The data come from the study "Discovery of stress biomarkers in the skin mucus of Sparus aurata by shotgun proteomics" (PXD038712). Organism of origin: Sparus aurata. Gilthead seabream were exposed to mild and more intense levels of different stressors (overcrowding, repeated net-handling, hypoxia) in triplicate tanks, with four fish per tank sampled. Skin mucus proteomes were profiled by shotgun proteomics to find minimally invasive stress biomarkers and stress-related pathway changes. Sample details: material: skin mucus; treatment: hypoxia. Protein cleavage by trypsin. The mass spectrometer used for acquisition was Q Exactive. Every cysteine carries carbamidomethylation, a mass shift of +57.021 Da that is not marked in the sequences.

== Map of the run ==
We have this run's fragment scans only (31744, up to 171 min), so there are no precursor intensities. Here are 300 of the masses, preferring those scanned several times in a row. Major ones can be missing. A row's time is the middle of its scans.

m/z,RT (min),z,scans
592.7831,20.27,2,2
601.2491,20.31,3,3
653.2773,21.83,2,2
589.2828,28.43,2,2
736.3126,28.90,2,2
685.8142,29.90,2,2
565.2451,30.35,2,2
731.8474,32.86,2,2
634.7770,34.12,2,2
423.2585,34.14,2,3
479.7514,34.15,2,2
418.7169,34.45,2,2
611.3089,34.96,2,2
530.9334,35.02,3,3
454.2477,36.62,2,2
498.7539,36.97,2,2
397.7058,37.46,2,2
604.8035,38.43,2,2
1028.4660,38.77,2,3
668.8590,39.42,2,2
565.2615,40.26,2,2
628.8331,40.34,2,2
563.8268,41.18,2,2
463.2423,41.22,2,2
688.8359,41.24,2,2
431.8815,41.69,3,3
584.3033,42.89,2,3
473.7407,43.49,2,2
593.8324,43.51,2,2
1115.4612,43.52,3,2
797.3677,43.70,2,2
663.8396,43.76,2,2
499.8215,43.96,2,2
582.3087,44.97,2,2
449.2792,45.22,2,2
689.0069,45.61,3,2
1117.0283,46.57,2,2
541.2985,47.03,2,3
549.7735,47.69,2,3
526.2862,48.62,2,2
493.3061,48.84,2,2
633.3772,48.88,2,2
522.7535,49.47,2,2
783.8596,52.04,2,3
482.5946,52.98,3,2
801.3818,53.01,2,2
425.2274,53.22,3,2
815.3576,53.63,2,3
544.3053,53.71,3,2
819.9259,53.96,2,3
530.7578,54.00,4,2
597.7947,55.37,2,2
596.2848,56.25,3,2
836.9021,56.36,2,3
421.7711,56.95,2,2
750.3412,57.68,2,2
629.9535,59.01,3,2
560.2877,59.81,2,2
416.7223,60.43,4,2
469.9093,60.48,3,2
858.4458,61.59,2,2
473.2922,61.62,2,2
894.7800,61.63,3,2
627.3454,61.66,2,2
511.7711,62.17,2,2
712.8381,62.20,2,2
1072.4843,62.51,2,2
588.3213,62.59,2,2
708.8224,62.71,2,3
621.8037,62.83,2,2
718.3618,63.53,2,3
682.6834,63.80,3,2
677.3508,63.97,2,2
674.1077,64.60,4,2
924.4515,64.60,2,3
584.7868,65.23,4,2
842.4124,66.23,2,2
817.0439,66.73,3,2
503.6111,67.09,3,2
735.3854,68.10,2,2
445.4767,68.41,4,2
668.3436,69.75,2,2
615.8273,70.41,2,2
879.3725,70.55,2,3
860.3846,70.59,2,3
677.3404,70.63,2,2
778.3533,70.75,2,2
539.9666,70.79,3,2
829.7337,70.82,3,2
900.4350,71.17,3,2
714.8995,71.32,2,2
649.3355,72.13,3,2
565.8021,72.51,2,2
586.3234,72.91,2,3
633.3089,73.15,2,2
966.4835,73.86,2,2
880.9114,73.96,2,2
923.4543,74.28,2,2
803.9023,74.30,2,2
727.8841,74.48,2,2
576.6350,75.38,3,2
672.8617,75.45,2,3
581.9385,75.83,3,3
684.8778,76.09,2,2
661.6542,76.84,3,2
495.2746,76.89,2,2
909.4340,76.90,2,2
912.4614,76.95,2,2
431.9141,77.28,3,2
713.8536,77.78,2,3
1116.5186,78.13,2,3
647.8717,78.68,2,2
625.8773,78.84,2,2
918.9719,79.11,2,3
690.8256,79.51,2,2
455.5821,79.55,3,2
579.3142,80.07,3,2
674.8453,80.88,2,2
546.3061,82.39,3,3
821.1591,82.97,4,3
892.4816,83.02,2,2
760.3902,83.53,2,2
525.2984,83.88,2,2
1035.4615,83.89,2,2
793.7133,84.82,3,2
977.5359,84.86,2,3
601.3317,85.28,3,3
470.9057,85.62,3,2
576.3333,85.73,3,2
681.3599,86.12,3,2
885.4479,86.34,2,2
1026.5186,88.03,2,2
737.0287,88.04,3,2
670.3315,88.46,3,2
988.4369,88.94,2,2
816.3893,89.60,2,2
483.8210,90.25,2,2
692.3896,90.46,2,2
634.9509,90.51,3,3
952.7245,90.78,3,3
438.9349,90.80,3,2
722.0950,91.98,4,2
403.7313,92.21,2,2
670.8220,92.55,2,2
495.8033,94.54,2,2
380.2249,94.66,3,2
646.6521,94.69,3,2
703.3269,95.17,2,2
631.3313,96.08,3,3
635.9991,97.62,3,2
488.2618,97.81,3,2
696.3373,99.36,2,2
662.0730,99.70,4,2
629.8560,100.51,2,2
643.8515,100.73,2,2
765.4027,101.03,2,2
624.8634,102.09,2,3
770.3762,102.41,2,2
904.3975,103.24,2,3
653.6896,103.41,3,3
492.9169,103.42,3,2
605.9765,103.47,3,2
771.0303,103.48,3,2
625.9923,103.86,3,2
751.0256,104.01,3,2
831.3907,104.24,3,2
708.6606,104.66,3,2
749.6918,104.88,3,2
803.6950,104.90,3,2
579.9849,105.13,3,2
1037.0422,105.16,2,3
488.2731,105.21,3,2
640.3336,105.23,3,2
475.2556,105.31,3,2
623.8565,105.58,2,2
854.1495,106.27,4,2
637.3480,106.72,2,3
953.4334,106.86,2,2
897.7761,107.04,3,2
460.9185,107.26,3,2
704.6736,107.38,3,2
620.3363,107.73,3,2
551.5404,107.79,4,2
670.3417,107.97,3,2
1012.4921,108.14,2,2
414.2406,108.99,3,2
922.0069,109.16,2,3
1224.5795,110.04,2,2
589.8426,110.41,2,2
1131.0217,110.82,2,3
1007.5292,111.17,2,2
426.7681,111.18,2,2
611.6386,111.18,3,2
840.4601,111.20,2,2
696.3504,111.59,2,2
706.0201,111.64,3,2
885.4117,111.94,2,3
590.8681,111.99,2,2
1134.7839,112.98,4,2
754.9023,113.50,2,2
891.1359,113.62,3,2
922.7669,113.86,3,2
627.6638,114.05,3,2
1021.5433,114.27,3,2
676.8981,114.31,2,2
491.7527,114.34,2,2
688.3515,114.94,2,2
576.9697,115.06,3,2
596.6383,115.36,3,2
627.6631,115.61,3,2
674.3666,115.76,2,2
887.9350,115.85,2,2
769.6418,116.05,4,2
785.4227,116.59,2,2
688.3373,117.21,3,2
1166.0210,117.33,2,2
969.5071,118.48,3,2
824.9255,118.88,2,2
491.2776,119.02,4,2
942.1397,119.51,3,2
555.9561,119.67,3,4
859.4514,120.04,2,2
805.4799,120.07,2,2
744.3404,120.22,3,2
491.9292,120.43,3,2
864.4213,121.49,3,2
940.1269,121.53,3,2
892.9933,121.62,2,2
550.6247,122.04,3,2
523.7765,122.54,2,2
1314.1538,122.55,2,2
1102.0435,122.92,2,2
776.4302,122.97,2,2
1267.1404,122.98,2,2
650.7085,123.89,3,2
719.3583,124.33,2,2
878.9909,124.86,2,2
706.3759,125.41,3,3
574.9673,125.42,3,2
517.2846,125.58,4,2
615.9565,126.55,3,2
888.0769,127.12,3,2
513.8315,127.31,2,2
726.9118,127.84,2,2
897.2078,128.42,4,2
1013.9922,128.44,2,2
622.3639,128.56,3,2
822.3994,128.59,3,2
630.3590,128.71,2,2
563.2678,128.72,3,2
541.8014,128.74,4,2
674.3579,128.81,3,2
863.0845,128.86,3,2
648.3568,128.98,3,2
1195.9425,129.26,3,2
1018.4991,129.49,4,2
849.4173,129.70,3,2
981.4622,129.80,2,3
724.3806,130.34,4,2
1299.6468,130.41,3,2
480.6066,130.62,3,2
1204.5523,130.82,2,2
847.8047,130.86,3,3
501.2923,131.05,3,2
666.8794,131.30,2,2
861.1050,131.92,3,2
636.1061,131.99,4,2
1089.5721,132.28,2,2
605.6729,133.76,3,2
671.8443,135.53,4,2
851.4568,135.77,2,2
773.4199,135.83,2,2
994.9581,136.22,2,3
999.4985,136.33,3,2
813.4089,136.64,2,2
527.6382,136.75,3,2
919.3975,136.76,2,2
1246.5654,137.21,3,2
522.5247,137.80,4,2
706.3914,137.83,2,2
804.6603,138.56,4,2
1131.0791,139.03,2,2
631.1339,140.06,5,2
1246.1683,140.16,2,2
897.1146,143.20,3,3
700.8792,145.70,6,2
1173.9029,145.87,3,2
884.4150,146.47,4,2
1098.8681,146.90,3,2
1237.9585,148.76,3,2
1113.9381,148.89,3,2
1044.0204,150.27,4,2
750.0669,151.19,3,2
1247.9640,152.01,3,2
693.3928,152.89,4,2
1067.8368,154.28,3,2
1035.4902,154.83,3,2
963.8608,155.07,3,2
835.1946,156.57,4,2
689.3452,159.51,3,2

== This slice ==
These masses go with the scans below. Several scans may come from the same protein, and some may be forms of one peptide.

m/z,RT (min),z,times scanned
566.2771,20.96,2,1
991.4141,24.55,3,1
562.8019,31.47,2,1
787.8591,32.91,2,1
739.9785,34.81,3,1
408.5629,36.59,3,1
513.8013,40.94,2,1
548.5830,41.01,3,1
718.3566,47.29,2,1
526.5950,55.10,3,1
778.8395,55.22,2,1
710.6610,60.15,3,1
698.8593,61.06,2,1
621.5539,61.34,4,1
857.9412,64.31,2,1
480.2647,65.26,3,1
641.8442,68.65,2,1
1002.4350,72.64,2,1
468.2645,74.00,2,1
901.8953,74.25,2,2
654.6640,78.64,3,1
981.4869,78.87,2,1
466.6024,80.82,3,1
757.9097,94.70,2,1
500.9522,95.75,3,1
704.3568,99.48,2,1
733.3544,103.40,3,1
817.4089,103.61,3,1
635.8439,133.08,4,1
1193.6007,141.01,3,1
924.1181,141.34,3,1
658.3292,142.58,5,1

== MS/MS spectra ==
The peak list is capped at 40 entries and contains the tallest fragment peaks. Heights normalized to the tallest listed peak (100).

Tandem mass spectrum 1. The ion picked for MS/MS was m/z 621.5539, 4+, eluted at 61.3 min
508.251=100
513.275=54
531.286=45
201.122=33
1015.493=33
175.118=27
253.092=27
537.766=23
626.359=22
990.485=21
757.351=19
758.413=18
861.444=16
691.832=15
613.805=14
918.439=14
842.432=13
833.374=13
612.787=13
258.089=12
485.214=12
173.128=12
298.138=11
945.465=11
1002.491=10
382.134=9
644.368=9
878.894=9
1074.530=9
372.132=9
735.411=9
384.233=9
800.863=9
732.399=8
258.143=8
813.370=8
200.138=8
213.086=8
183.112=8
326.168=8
Fragment assignments: 258.143 (y2-NH3); 384.233 (b3); 513.275 (b4); 626.359 (b5); 691.832 (y11^2); 757.351 (y12^2); 842.432 (b7); 878.894 (y14^2)
Top hit: RINELTDQMEEEHRIANEQK - fairly confident, 90%

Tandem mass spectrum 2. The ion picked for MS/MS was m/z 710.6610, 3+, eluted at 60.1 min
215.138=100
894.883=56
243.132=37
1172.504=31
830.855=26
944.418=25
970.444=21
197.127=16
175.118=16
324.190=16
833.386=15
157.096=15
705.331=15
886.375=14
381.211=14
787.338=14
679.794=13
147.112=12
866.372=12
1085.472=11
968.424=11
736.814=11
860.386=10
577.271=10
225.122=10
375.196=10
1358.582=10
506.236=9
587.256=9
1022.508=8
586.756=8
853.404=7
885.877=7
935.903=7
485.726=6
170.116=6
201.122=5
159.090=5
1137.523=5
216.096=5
Fragment assignments: 157.096 (int VG); 159.090 (imm. W); 175.118 (y1); 215.138 (a2); 216.096 (int TN); 225.122 (b2-H2O); 243.132 (b2); 324.190 (b3-H2O); 375.196 (y3); 381.211 (b4-H2O); 485.726 (y8^2); 506.236 (y4); 577.271 (y5); 586.756 (y10^2); 587.256 (y10^2 isotope); 679.794 (y11^2); 705.331 (y6); 736.814 (y12^2); 787.338 (y13^2); 830.855 (y14^2); 833.386 (y7); 866.372 (y15^2); 885.877 (y16-H2O^2); 886.375 (y16-NH3^2); 894.883 (y16^2); 935.903 (y17-NH3^2); 944.418 (y17^2); 970.444 (y8); 1085.472 (y9); 1172.504 (y10); 1358.582 (y11)
Top hit: EIVGASTNWSDHQQAMAER - confident, 99%

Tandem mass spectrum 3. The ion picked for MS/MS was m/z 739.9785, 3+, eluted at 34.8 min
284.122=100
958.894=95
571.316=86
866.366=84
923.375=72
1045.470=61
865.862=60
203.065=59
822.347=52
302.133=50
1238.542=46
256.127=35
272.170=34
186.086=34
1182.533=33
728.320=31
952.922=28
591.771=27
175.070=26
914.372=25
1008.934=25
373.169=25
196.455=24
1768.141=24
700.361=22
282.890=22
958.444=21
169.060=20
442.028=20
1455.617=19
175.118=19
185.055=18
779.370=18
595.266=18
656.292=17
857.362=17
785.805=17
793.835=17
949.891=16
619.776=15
Fragment assignments: 175.070 (a2); 175.118 (y1); 185.055 (b2-H2O); 203.065 (b2); 272.170 (y2); 284.122 (b3-H2O); 302.133 (b3); 373.169 (b4); 571.316 (y5); 591.771 (y10^2); 656.292 (y11^2); 700.361 (y6); 728.320 (y13^2); 793.835 (y14^2); 822.347 (y15^2); 865.862 (y16^2); 866.366 (y16^2 isotope); 914.372 (y17-H2O^2); 923.375 (y17^2); 949.891 (y18-H2O^2); 958.444 (y8); 958.894 (y18^2); 1045.470 (y9); 1182.533 (y10); 1455.617 (y13)
Top hit: DSVADSGMGSEHSEEEPTTPR - confident, 99%

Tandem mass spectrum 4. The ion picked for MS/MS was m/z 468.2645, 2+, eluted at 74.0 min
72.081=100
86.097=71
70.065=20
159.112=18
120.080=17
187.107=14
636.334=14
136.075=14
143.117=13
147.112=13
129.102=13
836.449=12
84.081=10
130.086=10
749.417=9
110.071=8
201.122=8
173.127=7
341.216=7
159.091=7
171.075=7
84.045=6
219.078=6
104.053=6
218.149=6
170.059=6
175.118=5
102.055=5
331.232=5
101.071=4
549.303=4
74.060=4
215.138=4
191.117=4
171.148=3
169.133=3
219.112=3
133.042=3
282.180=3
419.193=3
Fragment assignments: 72.081 (imm. V); 84.081 (imm. K-NH3); 86.097 (imm. L/I); 104.053 (imm. M); 129.102 (y1-H2O); 130.086 (y1-NH3); 147.112 (y1); 159.112 (a2); 187.107 (b2); 201.122 (y2-NH3); 218.149 (y2); 219.078 (int SM); 282.180 (b3-H2O); 331.232 (y3); 419.193 (int LSSM); 549.303 (y5); 636.334 (y6); 749.417 (y7); 836.449 (y8)
Top hit: VSLSSMLAK - confident, 99%

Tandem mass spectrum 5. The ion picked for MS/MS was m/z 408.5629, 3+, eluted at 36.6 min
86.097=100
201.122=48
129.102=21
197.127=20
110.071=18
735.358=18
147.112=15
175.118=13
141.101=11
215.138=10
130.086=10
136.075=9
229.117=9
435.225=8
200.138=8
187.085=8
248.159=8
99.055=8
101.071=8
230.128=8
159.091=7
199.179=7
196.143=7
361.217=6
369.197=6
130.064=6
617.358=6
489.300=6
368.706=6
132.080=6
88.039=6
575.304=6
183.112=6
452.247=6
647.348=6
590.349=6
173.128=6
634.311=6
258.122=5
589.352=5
Fragment assignments: 86.097 (imm. L/I); 88.039 (imm. D); 101.071 (a1); 110.071 (imm. H); 129.102 (y1-H2O); 130.086 (y1-NH3); 147.112 (y1); 248.159 (y2); 368.706 (y6-H2O^2); 369.197 (y6-NH3^2); 435.225 (y7^2); 452.247 (b4-H2O); 489.300 (y4)
Top hit: QLLDQHLQTK - fairly confident, 90%

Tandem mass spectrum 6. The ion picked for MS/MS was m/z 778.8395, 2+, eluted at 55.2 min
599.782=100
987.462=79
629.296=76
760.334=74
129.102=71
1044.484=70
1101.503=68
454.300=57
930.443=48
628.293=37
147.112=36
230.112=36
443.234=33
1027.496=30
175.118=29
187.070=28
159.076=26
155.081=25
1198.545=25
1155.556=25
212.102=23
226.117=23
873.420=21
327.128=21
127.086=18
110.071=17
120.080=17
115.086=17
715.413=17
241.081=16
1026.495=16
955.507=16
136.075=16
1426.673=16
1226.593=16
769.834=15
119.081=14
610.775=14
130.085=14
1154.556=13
Fragment assignments: 127.086 (int GP-CO); 155.081 (int GP); 159.076 (a2); 175.118 (y1); 187.070 (b2); 212.102 (int GPG); 327.128 (int DGPG); 443.234 (y4); 599.782 (y13^2); 628.293 (y14^2); 629.296 (y6); 760.334 (y7); 769.834 (parent-H2O^2); 873.420 (y8); 930.443 (y9); 987.462 (y10); 1044.484 (y11); 1101.503 (y12)
Top hit: DADGPGGGGLMGENGPR - confident, 99%

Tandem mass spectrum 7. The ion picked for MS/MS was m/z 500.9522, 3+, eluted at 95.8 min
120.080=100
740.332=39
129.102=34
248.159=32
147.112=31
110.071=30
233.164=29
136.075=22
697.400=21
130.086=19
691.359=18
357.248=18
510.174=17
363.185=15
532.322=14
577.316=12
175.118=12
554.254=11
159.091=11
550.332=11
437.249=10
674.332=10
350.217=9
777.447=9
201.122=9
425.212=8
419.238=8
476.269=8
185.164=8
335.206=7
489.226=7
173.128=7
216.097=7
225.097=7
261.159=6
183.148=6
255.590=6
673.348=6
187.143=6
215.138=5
Fragment assignments: 110.071 (imm. H); 120.080 (imm. F); 129.102 (y1-H2O); 130.086 (y1-NH3); 147.112 (y1); 173.128 (int SL-CO); 185.164 (a2); 187.143 (int TL-CO); 201.122 (int SL); 215.138 (int TL); 216.097 (int NT); 225.097 (int HS); 233.164 (int LF-CO); 248.159 (y2); 261.159 (int LF); 350.217 (b3); 363.185 (y3); 419.238 (b4-H2O); 437.249 (b4); 476.269 (y4); 532.322 (b5-H2O); 550.332 (b5); 577.316 (y5); 673.348 (y6-H2O); 674.332 (y6-NH3); 691.359 (y6); 697.400 (b6)
Top hit: IVHSLFLNTLDTK - confident, 99%

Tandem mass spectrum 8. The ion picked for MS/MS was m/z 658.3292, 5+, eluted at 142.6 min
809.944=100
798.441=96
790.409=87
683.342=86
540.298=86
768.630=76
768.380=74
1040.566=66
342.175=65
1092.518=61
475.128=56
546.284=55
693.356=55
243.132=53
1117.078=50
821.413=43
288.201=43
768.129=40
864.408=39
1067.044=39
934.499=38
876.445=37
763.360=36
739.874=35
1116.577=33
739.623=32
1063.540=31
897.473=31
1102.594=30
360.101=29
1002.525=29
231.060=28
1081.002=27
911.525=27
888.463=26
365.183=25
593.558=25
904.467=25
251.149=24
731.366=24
Fragment assignments: 288.201 (y2); 342.175 (y5^2); 360.101 (int DDE); 475.128 (int DDED); 540.298 (y13^3); 546.284 (y4); 683.342 (y5); 790.409 (y20^3); 809.944 (y13^2); 1002.525 (y17^2); 1067.044 (y18^2); 1116.577 (y19^2); 1117.078 (y19^2 isotope)
Top hit: AFDDEDIIHVEGNVDPVRDIEIIHEELR - fairly confident, 90%

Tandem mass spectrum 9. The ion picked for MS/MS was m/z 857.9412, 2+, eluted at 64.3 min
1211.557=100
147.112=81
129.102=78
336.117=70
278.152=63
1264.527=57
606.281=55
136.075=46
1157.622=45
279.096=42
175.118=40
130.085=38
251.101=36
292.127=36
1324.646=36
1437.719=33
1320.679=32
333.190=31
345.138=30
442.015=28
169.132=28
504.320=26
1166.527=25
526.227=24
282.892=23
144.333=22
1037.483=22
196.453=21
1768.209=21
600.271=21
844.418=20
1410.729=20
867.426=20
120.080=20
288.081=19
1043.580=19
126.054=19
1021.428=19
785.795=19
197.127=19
Fragment assignments: 129.102 (y1-H2O); 130.085 (y1-NH3); 147.112 (y1); 278.152 (y2); 345.138 (int TQD); 504.320 (y4); 600.271 (b5); 606.281 (b11^2); 867.426 (b8); 1211.557 (b11); 1324.646 (b12); 1437.719 (b13)
Top hit: AERENPGLTQDIIMK - fairly confident, 90%

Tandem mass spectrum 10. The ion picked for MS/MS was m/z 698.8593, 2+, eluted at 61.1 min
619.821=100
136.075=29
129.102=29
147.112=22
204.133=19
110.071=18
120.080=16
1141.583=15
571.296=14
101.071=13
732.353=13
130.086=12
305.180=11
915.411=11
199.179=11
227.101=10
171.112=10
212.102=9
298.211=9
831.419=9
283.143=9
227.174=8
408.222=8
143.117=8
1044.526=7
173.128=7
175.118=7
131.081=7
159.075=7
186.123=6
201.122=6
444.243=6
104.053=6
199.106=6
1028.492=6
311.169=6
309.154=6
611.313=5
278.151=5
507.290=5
Fragment assignments: 129.102 (y1-H2O); 130.086 (y1-NH3); 131.081 (a2); 136.075 (imm. Y); 147.112 (y1); 159.075 (b2); 186.123 (y2-H2O); 204.133 (y2); 212.102 (int PN); 305.180 (y3); 309.154 (int PPN); 311.169 (int PNV); 408.222 (int PPNV); 507.290 (int PPNVV); 571.296 (y10^2); 611.313 (y11-NH3^2); 619.821 (y11^2); 732.353 (y6); 831.419 (y7); 1044.526 (y9); 1141.583 (y10)
Top hit: SAPPNVVYTYTGK - confident, 99%

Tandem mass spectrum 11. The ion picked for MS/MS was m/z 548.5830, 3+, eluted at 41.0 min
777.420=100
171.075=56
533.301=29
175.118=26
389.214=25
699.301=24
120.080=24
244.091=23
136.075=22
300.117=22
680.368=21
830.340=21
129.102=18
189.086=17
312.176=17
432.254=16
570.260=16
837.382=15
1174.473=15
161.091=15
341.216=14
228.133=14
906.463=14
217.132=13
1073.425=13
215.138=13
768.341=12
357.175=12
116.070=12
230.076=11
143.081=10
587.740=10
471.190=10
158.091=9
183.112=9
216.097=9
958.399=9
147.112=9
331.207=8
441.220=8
Fragment assignments: 158.091 (y1-NH3); 175.118 (y1); 228.133 (b2); 312.176 (y2); 357.175 (b3); 441.220 (y3); 471.190 (y7-NH3^2); 570.260 (y4); 587.740 (y9^2); 699.301 (y5); 830.340 (y6); 958.399 (y7); 1073.425 (y8); 1174.473 (y9)
Top hit: INELTDQMEEEHR - confident, 99%
Probably co-isolated: STEPFTTGVR, 2+, precursor 547.78. Ions: 189.086 (b2); 331.207 (y3); 432.254 (y4); 533.301 (y5); 680.368 (y6); 777.420 (y7); 906.463 (y8)

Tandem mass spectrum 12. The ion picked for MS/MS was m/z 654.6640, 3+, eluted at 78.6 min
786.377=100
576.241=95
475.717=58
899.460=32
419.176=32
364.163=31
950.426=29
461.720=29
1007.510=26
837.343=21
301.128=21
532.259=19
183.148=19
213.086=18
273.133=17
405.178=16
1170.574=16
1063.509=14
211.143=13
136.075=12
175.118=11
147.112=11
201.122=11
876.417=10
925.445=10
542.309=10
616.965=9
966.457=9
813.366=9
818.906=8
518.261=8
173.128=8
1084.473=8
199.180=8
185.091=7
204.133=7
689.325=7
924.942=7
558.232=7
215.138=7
Fragment assignments: 147.112 (y1); 183.148 (a2); 185.091 (int PD-CO); 204.133 (y2); 211.143 (b2); 213.086 (int PD); 364.163 (y3); 475.717 (b9^2); 532.259 (b10^2); 558.232 (y5-H2O); 576.241 (y5); 616.965 (y17^3); 689.325 (y6); 786.377 (y7); 813.366 (b8); 818.906 (y15^2); 876.417 (y16^2); 899.460 (y8); 924.942 (y17^2); 925.445 (y17^2 isotope); 950.426 (b9); 1063.509 (b10)
Top hit: LPDSTQGNHIIPLPDCGK - confident, 99%

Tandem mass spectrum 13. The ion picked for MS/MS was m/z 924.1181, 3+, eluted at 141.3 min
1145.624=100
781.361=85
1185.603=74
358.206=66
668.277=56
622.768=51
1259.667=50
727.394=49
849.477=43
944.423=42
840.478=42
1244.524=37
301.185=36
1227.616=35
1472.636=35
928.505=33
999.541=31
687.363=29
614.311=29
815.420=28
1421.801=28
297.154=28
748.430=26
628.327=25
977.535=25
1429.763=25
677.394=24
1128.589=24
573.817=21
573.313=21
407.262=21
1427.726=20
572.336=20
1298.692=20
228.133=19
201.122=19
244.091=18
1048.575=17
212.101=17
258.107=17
Fragment assignments: 212.101 (int GPG); 244.091 (int NE); 258.107 (int GEA); 301.185 (y3); 358.206 (y4); 572.336 (y6); 622.768 (b11^2); 668.277 (b6); 687.363 (y7); 781.361 (b7); 815.420 (y8); 928.505 (y9); 944.423 (b8); 999.541 (y10); 1128.589 (y11); 1185.603 (y12); 1244.524 (b11); 1298.692 (y13); 1427.726 (y14); 1472.636 (b13)
Top hit: HIDCAAIYGNEVEIGEALQDTLGPGK - confident, 99%

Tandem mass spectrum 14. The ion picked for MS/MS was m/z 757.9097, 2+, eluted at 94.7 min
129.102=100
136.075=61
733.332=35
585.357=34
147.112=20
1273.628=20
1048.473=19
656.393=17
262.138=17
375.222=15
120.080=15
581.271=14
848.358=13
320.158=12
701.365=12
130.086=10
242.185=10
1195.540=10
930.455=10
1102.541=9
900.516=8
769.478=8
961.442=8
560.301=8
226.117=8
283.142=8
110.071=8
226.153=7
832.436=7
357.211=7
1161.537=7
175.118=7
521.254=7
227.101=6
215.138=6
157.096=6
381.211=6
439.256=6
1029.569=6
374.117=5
Fragment assignments: 129.102 (y1-H2O); 130.086 (y1-NH3); 147.112 (y1); 242.185 (b2); 262.138 (y2); 357.211 (b3); 374.117 (int DEE); 375.222 (y3); 439.256 (int PILD); 585.357 (y5); 656.393 (y6); 701.365 (y12^2); 769.478 (y7); 900.516 (y8); 930.455 (b8); 1273.628 (y11)
Top hit: LKDEEMLAPILDK - confident, 99%
Probably co-isolated: VGYFSLDPDSTADK, 2+, precursor 757.85. Ions: 157.096 (b2); 320.158 (b3); 521.254 (y5); 733.332 (y7); 848.358 (y8); 961.442 (y9); 1048.473 (y10); 1195.540 (y11)

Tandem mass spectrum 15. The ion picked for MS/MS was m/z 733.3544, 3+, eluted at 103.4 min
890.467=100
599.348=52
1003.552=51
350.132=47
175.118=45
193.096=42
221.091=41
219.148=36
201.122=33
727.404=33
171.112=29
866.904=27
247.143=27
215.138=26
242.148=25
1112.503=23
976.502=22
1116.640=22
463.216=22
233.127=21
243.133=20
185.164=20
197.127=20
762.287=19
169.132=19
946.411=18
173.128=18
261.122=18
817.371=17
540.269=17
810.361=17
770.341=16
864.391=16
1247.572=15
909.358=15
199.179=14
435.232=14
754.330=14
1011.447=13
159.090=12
Fragment assignments: 175.118 (y1); 219.148 (a2); 247.143 (b2); 540.269 (y4); 817.371 (y6); 866.904 (y15-H2O^2); 946.411 (y7); 1247.572 (y10)
Top hit: VFNSPYATATSLEYNPMHR - fairly confident, 90%
Probably co-isolated: GYELLYQPEVVR, 2+, precursor 733.39. Ions: 221.091 (b2); 350.132 (b3); 463.216 (b4); 599.348 (y5); 727.404 (y6); 890.467 (y7); 1003.552 (y8); 1116.640 (y9)

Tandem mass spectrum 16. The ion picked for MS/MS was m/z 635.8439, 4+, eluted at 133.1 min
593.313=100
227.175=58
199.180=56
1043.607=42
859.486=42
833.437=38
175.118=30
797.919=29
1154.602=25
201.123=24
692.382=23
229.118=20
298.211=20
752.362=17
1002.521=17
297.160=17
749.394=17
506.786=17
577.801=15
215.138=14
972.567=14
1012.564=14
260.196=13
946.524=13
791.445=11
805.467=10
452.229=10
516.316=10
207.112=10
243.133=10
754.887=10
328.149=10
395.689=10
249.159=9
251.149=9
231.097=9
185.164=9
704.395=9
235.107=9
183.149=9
Fragment assignments: 175.118 (y1); 297.160 (y5^2); 328.149 (int PTE); 577.801 (y10^2); 593.313 (y5); 692.382 (y6); 704.395 (b6); 749.394 (y13^2); 797.919 (y14^2); 805.467 (y7); 833.437 (b7); 946.524 (b8); 1154.602 (y10)
Top hit: IKLEGYELPTELPDHLVPPSHR - fairly confident, 90%
Probably co-isolated: LLAITELLQQK, 2+, precursor 635.39. Ions: 227.175 (b2); 298.211 (b3); 516.316 (y4); 859.486 (y7); 972.567 (y8); 1043.607 (y9)

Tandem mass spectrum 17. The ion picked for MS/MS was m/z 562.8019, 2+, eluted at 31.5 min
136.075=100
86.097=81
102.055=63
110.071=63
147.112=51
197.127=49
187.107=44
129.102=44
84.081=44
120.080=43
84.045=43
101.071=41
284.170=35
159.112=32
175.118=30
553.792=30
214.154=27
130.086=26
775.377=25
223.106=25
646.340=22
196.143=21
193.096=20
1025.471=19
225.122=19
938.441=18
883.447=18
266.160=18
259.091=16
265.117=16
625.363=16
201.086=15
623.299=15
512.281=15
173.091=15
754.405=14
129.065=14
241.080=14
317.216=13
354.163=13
Fragment assignments: 84.045 (imm. E-H2O); 84.081 (imm. K-NH3); 86.097 (imm. L/I); 101.071 (a1); 102.055 (imm. E); 110.071 (imm. H); 129.102 (y1-H2O); 130.086 (y1-NH3); 147.112 (y1); 214.154 (a2); 225.122 (b2-NH3); 266.160 (y2-H2O); 284.170 (y2); 354.163 (b3-NH3); 512.281 (y4); 553.792 (parent-H2O^2); 625.363 (y5); 754.405 (y6); 883.447 (y7)
Top hit: QLEELEVHK - confident, 99%

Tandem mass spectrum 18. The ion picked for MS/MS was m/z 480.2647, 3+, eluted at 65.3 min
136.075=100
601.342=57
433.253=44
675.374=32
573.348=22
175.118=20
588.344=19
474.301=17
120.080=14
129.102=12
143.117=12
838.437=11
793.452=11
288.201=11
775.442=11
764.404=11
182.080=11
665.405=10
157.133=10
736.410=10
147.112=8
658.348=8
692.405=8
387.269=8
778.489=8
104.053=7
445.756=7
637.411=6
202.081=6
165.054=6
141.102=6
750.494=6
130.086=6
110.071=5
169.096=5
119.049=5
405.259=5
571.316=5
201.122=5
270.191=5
Fragment assignments: 136.075 (imm. Y); 141.102 (int PA-CO); 169.096 (int PA); 175.118 (y1); 202.081 (int SN); 270.191 (b2); 288.201 (y2); 387.269 (y3); 405.259 (a3); 433.253 (b3); 474.301 (y4); 571.316 (y5-NH3); 573.348 (a5); 588.344 (y5); 601.342 (b5); 658.348 (y6-NH3); 675.374 (y6); 736.410 (a6); 764.404 (b6); 838.437 (y7)
Top hit: RIYPAYSNSVLR - confident, 99%

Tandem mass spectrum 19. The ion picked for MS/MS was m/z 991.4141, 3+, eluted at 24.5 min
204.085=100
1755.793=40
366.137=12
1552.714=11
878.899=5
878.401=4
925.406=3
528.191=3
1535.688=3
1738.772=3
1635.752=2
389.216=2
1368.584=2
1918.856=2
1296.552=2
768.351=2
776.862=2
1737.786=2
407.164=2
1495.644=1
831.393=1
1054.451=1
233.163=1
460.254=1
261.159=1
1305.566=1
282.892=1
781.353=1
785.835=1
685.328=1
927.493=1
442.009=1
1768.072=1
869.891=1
Fragment assignments: 204.085 (HexNAc); 233.163 (a2); 261.159 (b2); 366.137 (HexHexNAc); 389.216 (b3); 460.254 (b4); 528.191 (Hex2HexNAc); 685.328 (b6-NH3); 776.862 (Y0^2); 831.393 (b7); 878.401 (Y1^2); 878.899 (Y1^2 isotope); 1305.566 (b12); 1552.714 (Y0); 1755.793 (Y1)
Top hit: LFQANQEGSTN[Glycan:HexNAc3Hex5]DTK - fairly confident, 90%

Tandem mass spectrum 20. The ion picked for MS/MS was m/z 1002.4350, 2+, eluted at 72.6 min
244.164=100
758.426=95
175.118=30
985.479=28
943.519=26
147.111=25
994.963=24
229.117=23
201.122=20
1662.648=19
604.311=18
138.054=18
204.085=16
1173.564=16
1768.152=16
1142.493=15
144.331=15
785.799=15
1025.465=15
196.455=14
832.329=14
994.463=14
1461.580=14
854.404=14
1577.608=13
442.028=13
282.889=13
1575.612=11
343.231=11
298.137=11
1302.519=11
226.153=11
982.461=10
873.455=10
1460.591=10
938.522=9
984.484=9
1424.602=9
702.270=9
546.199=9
Fragment assignments: 147.111 (y1); 201.122 (a2); 226.153 (y2-H2O); 229.117 (b2); 244.164 (y2); 343.231 (y3); 604.311 (y5); 854.404 (y7); 982.461 (y8); 1142.493 (y9); 1302.519 (y10); 1460.591 (y12); 1575.612 (y13); 1662.648 (y14)
Top hit: LDISN[Deamidated]GTCCQSYTCVPK - fairly confident, 90%

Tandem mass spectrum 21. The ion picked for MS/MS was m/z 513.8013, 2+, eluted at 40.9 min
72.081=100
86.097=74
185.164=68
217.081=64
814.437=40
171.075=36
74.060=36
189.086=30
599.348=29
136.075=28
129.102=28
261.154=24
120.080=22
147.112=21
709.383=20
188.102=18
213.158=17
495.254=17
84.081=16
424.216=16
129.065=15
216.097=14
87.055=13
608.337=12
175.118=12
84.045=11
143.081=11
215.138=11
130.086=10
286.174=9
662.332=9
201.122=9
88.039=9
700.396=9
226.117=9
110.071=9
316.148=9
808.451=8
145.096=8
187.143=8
Fragment assignments: 72.081 (imm. V); 74.060 (imm. T); 84.045 (imm. E-H2O); 86.097 (imm. L/I); 87.055 (imm. N); 175.118 (y1); 185.164 (a2); 213.158 (b2); 599.348 (y5); 700.396 (y6); 814.437 (y7)
Top hit: VINTPEVVR - confident, 99%
Probably co-isolated: TDVTLAYNK, 2+, precursor 512.77. Ions: 147.112 (y1); 217.081 (b2); 261.154 (y2); 316.148 (b3); 424.216 (y3); 495.254 (y4); 608.337 (y5); 709.383 (y6); 808.451 (y7)

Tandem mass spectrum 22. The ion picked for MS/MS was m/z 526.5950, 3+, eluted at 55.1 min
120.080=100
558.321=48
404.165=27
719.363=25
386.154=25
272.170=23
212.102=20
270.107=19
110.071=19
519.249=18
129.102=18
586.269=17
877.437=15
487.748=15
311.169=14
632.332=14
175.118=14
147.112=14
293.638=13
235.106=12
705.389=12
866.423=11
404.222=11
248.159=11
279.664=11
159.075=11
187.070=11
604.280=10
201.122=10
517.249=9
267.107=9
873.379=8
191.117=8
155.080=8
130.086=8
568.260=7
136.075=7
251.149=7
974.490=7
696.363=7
Fragment assignments: 110.071 (imm. H); 120.080 (imm. F); 129.102 (y1-H2O); 130.086 (y1-NH3); 147.112 (y1); 155.080 (int PG); 201.122 (int IS); 212.102 (int PN); 248.159 (y2); 251.149 (int HI); 267.107 (b2); 270.107 (int PGD); 279.664 (y5^2); 293.638 (b5-H2O^2); 311.169 (int PNV); 386.154 (b3-H2O); 404.165 (b3); 487.748 (y9^2); 517.249 (b4); 558.321 (y5); 586.269 (b5-H2O); 604.280 (b5); 705.389 (y6); 873.379 (b8); 877.437 (y8); 974.490 (y9)
Top hit: EHHISPGDFPNVTK - confident, 99%

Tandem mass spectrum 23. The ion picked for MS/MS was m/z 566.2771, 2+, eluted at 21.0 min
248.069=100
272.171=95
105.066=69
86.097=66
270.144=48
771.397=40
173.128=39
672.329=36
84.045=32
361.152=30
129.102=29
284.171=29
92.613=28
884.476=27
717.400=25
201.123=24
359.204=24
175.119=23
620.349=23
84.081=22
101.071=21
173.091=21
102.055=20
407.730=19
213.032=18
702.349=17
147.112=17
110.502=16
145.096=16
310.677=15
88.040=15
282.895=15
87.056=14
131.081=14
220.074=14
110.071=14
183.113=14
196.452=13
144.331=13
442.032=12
Fragment assignments: 84.081 (imm. K-NH3); 86.097 (imm. L/I); 88.040 (imm. D); 110.071 (imm. H); 129.102 (y1-H2O); 147.112 (y1); 220.074 (a2); 248.069 (b2); 284.171 (y2); 361.152 (b3); 672.329 (y6); 771.397 (y7); 884.476 (y8)
Top hit: SCIVTTADHK - confident, 99%

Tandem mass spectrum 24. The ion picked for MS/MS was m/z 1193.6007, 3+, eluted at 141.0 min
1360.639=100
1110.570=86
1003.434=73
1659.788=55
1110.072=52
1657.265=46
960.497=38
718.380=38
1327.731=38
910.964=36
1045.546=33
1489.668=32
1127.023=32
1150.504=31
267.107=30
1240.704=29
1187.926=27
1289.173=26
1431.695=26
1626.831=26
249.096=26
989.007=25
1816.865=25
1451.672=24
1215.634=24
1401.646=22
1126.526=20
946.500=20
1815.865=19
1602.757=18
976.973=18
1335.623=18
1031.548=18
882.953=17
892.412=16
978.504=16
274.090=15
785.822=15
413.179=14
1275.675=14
Fragment assignments: 718.380 (b6); 910.964 (b17^2); 960.497 (b18^2); 976.973 (y18^2); 989.007 (b19^2); 1003.434 (y9); 1045.546 (b20^2); 1110.072 (b21^2); 1110.570 (b10-NH3); 1126.526 (y21^2); 1127.023 (y21^2 isotope); 1150.504 (y10); 1187.926 (parent-NH3^3); 1240.704 (b11); 1327.731 (b12); 1360.639 (y12); 1489.668 (y13); 1602.757 (y14); 1626.831 (b15); 1659.788 (y15); 1815.865 (y17); 1816.865 (y17 isotope)
Top hit: GIYLRDPAQILSPSDHGVGIEPIFPENTGNSER - fairly confident, 90%

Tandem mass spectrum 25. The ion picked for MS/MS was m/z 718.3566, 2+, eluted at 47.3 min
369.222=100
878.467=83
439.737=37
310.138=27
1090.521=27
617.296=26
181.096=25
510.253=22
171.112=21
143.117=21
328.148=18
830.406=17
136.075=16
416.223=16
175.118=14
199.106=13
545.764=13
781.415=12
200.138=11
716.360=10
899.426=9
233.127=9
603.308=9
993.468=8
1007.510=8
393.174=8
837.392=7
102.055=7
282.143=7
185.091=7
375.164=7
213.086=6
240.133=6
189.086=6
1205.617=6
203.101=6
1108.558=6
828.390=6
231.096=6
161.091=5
Fragment assignments: 102.055 (a1); 171.112 (int TP-CO); 175.118 (y1); 181.096 (int TP-H2O); 199.106 (int TP); 203.101 (a2); 213.086 (b2-H2O); 231.096 (b2); 310.138 (b3-H2O); 328.148 (b3); 369.222 (y3); 439.737 (y8^2); 510.253 (int PPLSD); 603.308 (y11^2); 781.415 (y7); 878.467 (y8); 1007.510 (y9); 1108.558 (y10); 1205.617 (y11)
Top hit: ETPTEPPLSDPPR - confident, 99%

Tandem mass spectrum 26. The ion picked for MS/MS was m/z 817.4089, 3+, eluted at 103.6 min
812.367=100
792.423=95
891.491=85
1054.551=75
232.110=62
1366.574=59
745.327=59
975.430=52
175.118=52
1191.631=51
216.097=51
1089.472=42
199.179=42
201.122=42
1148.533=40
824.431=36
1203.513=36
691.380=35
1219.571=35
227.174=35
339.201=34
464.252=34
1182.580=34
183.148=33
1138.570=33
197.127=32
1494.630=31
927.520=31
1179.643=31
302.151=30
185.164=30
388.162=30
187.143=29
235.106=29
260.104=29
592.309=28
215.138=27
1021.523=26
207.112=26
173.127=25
Fragment assignments: 199.179 (a2); 227.174 (b2); 464.252 (y4); 592.309 (y5); 691.380 (y6); 792.423 (y7); 824.431 (b7); 891.491 (y8); 1054.551 (y9)
Top hit: ILVTHMEGENGSQYVTVQSMVK - fairly confident, 90%

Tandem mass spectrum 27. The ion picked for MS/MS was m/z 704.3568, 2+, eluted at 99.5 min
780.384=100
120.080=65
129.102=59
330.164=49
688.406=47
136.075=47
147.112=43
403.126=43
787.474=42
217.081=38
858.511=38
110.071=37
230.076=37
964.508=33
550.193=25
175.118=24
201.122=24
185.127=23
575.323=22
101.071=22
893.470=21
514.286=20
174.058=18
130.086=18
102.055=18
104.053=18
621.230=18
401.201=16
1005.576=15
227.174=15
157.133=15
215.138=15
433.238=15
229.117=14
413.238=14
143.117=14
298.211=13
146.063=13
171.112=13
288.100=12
Fragment assignments: 104.053 (imm. M); 120.080 (imm. F); 129.102 (y1-H2O); 130.086 (y1-NH3); 146.063 (a1); 147.112 (y1); 174.058 (b1); 288.100 (b2); 403.126 (b3); 550.193 (b4); 575.323 (y5); 621.230 (b5); 688.406 (y6); 787.474 (y7); 858.511 (y8); 1005.576 (y9)
Top hit: [Acetyl]-MNDFAVLNTGRK - confident, 99%
Probably co-isolated: TDLLALPSYSQAK, 2+, precursor 703.88. Ions: 217.081 (b2); 330.164 (b3); 433.238 (y4); 514.286 (b5); 780.384 (y7); 893.470 (y8); 964.508 (y9)

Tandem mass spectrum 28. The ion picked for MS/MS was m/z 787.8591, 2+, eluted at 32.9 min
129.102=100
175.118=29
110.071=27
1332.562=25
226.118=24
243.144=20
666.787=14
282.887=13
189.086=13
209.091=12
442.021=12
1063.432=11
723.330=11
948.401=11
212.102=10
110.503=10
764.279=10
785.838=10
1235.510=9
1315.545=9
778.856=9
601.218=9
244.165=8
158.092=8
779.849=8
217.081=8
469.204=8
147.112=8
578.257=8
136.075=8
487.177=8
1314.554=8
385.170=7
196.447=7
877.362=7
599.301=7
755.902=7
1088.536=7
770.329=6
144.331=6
Fragment assignments: 110.071 (imm. H); 136.075 (imm. Y); 189.086 (int SE-CO); 212.102 (int NP); 217.081 (int SE); 226.118 (b2-NH3); 243.144 (b2); 385.170 (int PTAD); 487.177 (y4); 601.218 (y5); 666.787 (y12^2); 764.279 (y6); 778.856 (parent-H2O^2); 877.362 (y7); 948.401 (y8); 1063.432 (y9); 1088.536 (b10); 1235.510 (y11); 1314.554 (y12-H2O); 1315.545 (y12-NH3); 1332.562 (y12)
Top hit: KNPTADALYNHSED - confident, 99%

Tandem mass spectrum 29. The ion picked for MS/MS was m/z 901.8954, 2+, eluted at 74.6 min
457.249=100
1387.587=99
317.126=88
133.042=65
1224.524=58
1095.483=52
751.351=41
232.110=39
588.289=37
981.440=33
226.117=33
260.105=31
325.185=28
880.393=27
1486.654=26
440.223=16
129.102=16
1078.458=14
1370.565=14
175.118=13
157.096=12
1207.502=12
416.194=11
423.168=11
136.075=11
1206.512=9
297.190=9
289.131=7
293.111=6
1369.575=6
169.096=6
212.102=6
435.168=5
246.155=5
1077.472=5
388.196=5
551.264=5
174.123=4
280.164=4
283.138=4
Fragment assignments: 129.102 (a2); 133.042 (imm. C(cam)); 136.075 (imm. Y); 157.096 (b2); 175.118 (y1); 212.102 (int PN); 232.110 (int VC-CO); 246.155 (y2); 260.105 (int VC); 283.138 (int PNA); 289.131 (a3); 293.111 (int YE); 317.126 (b3); 388.196 (a4); 416.194 (b4); 423.168 (int CVY); 440.223 (y4-NH3); 457.249 (y4); 588.289 (y5); 751.351 (y6); 880.393 (y7); 981.440 (y8); 1077.472 (y9-H2O); 1078.458 (y9-NH3); 1095.483 (y9); 1206.512 (y10-H2O); 1207.502 (y10-NH3); 1224.524 (y10); 1369.575 (y11-H2O); 1370.565 (y11-NH3); 1387.587 (y11); 1486.654 (y12)
Top hit: GVCVYENTEYMPNAR - confident, 99%

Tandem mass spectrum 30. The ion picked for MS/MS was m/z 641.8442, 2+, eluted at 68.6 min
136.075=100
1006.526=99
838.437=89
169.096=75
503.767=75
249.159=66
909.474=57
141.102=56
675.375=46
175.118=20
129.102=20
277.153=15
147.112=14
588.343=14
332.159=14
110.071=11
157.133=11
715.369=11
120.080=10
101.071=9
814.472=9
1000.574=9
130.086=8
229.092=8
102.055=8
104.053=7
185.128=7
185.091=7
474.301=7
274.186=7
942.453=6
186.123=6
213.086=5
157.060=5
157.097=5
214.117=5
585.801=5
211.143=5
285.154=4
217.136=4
Relative to scan 18, this peptide measures about 156.10 Da lighter. The peaks in common include scan 18's y1, y4, y5, y6 and y7. Moved by the same mass: scan 18's b3 to 277.153 (b2 here).
Fragment assignments: 136.075 (imm. Y); 141.102 (int PA-CO); 169.096 (int PA); 175.118 (y1); 249.159 (a2); 277.153 (b2); 332.159 (int YPA); 474.301 (y4); 503.767 (y9^2); 588.343 (y5); 675.375 (y6); 838.437 (y7); 909.474 (y8); 1006.526 (y9)
Top hit: IYPAYSNSVLR - confident, 99%

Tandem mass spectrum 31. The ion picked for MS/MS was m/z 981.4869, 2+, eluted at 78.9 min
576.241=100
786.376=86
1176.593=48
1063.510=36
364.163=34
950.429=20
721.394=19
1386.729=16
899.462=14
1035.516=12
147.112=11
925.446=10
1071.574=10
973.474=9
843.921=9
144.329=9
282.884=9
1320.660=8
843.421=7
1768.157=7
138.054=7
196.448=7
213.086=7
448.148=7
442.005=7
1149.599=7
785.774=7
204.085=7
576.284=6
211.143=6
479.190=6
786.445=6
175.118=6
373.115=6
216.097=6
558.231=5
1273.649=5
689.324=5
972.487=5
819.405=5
Same neutral mass as scan 12, at another charge and at about the same time. Recurring here: that scan's b9, b10, y1, y3, y5, y6, y7 and y8.
Fragment assignments: 147.112 (y1); 211.143 (b2); 213.086 (int PD); 364.163 (y3); 373.115 (int PDC); 479.190 (y4); 558.231 (y5-H2O); 576.241 (y5); 689.324 (y6); 786.376 (y7); 899.462 (y8); 950.429 (b9); 972.487 (parent-H2O^2); 1035.516 (a10); 1063.510 (b10); 1149.599 (y10); 1176.593 (b11); 1273.649 (b12); 1320.660 (y12); 1386.729 (b13)
Top hit: LPDSTQGNHIIPLPDCGK - confident, 99%

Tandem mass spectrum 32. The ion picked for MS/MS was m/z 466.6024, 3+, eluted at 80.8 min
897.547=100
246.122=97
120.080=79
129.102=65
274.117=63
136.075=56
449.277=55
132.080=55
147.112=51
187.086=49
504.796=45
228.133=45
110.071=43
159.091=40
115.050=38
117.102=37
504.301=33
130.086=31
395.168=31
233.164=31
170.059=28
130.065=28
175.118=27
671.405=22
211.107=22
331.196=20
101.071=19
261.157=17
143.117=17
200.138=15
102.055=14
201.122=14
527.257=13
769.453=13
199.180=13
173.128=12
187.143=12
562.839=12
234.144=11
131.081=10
Fragment assignments: 101.071 (imm. Q); 129.102 (y1-H2O); 130.086 (y1-NH3); 147.112 (y1); 159.091 (imm. W); 234.144 (y2); 246.122 (a2); 274.117 (b2); 449.277 (y8^2); 504.301 (y9-H2O^2); 504.796 (y9-NH3^2); 562.839 (y10^2); 897.547 (y8)
Top hit: SWVQPLRPLSSK - fairly confident, 90%

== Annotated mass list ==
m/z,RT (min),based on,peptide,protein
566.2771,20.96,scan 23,SCIVTTADHK,Uncharacterized protein (A0A671UBK6)
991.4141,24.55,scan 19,LFQANQEGSTN[Glycan:HexNAc3Hex5]DTK,Uncharacterized protein (A0A671UBK6)
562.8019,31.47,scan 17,QLEELEVHK,Myosin tail domain-containing protein (A0A671VLB5)
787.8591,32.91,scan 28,KNPTADALYNHSED,ehd4
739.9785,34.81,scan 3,DSVADSGMGSEHSEEEPTTPR,Myosin tail domain-containing protein (A0A671VLB5)
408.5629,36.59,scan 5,QLLDQHLQTK,Myosin tail domain-containing protein (A0A671VLB5)
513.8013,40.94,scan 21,VINTPEVVR,ehd4
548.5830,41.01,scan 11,INELTDQMEEEHR,Myosin tail domain-containing protein (A0A671VLB5)
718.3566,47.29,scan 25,ETPTEPPLSDPPR,Uncharacterized protein (A0A671UBK6)
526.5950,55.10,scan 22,EHHISPGDFPNVTK,ehd4
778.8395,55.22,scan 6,DADGPGGGGLMGENGPR,Myosin tail domain-containing protein (A0A671VLB5)
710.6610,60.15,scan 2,EIVGASTNWSDHQQAMAER,ACOT9
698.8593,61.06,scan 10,SAPPNVVYTYTGK,CPSF6
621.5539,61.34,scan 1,RINELTDQMEEEHRIANEQK,Myosin tail domain-containing protein (A0A671VLB5)
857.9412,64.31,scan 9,AERENPGLTQDIIMK,PDCD10
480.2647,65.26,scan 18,RIYPAYSNSVLR,Uncharacterized protein (A0A671UBK6)
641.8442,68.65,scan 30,IYPAYSNSVLR,Uncharacterized protein (A0A671UBK6)
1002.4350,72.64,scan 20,LDISN[Deamidated]GTCCQSYTCVPK,Uncharacterized protein (A0A671UBK6)
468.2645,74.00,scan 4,VSLSSMLAK,ACOT9
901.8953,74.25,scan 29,GVCVYENTEYMPNAR,Uncharacterized protein (A0A671UBK6)
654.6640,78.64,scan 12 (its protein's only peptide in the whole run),LPDSTQGNHIIPLPDCGK,Peptidase S1 domain-containing protein (A0A671VXW9) (rests on one peptide)
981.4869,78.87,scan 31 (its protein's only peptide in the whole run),LPDSTQGNHIIPLPDCGK,Peptidase S1 domain-containing protein (A0A671VXW9) (rests on one peptide)
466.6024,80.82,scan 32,SWVQPLRPLSSK,TPP2
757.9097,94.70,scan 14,LKDEEMLAPILDK,Obg-like ATPase 1 (A0A671YQK5)
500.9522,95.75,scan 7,IVHSLFLNTLDTK,ACOT9
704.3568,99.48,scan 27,[Acetyl]-MNDFAVLNTGRK,AKR1A1
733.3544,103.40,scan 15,VFNSPYATATSLEYNPMHR,Myosin tail domain-containing protein (A0A671VLB5)
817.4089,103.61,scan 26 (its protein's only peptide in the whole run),ILVTHMEGENGSQYVTVQSMVK,Ceramide-1-phosphate transfer protein (A0A671TJ64) (rests on one peptide)
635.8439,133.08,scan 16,IKLEGYELPTELPDHLVPPSHR,ehd4
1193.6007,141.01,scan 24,GIYLRDPAQILSPSDHGVGIEPIFPENTGNSER,TPP2
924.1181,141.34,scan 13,HIDCAAIYGNEVEIGEALQDTLGPGK,AKR1A1
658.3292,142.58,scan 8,AFDDEDIIHVEGNVDPVRDIEIIHEELR,Obg-like ATPase 1 (A0A671YQK5)

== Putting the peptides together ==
- Scans 1, 3, 5, 6, 11, 15 and 17: 7 peptides of Myosin tail domain-containing protein (LOC115593208, A0A671VLB5). These scans cover residues 383-403, 430-446, 488-506, 725-733, 980-999 and 1047-1056 of its 1095 residues.
- Scans 2, 4 and 7: 3 peptides of Acyl-CoA thioesterase 9, tandem duplicate 1 (ACOT9, A0A671XFC5). These scans cover residues 52-79 and 266-278 of its 434 residues.
- Scans 8 and 14: 2 peptides of Obg-like ATPase 1 (LOC115597645, A0A671YQK5). These scans cover residues 125-165 of its 396 residues.
- Scans 13 and 27: 2 peptides of alcohol dehydrogenase (NADP(+)) (AKR1A1, A0A671UXD9). These scans cover residues 36-47 and 77-102 of its 359 residues.
- Scans 16, 21, 22 and 28: 4 peptides of EH-domain containing 4 (ehd4, A0A671V8X3). These scans cover residues 244-252, 346-359 and 511-546 of its 546 residues.
- Scans 18, 19, 20, 23, 25, 29 and 30: 7 peptides of Uncharacterized protein (A0A671UBK6). These scans cover residues 228-239, 438-451, 560-591, 597-609 and 865-874 of its 1041 residues.
- Scans 24 and 32: 2 peptides of Tripeptidyl-peptidase 2 (TPP2, A0A671TKE1). These scans cover residues 533-565 and 793-804 of its 1335 residues.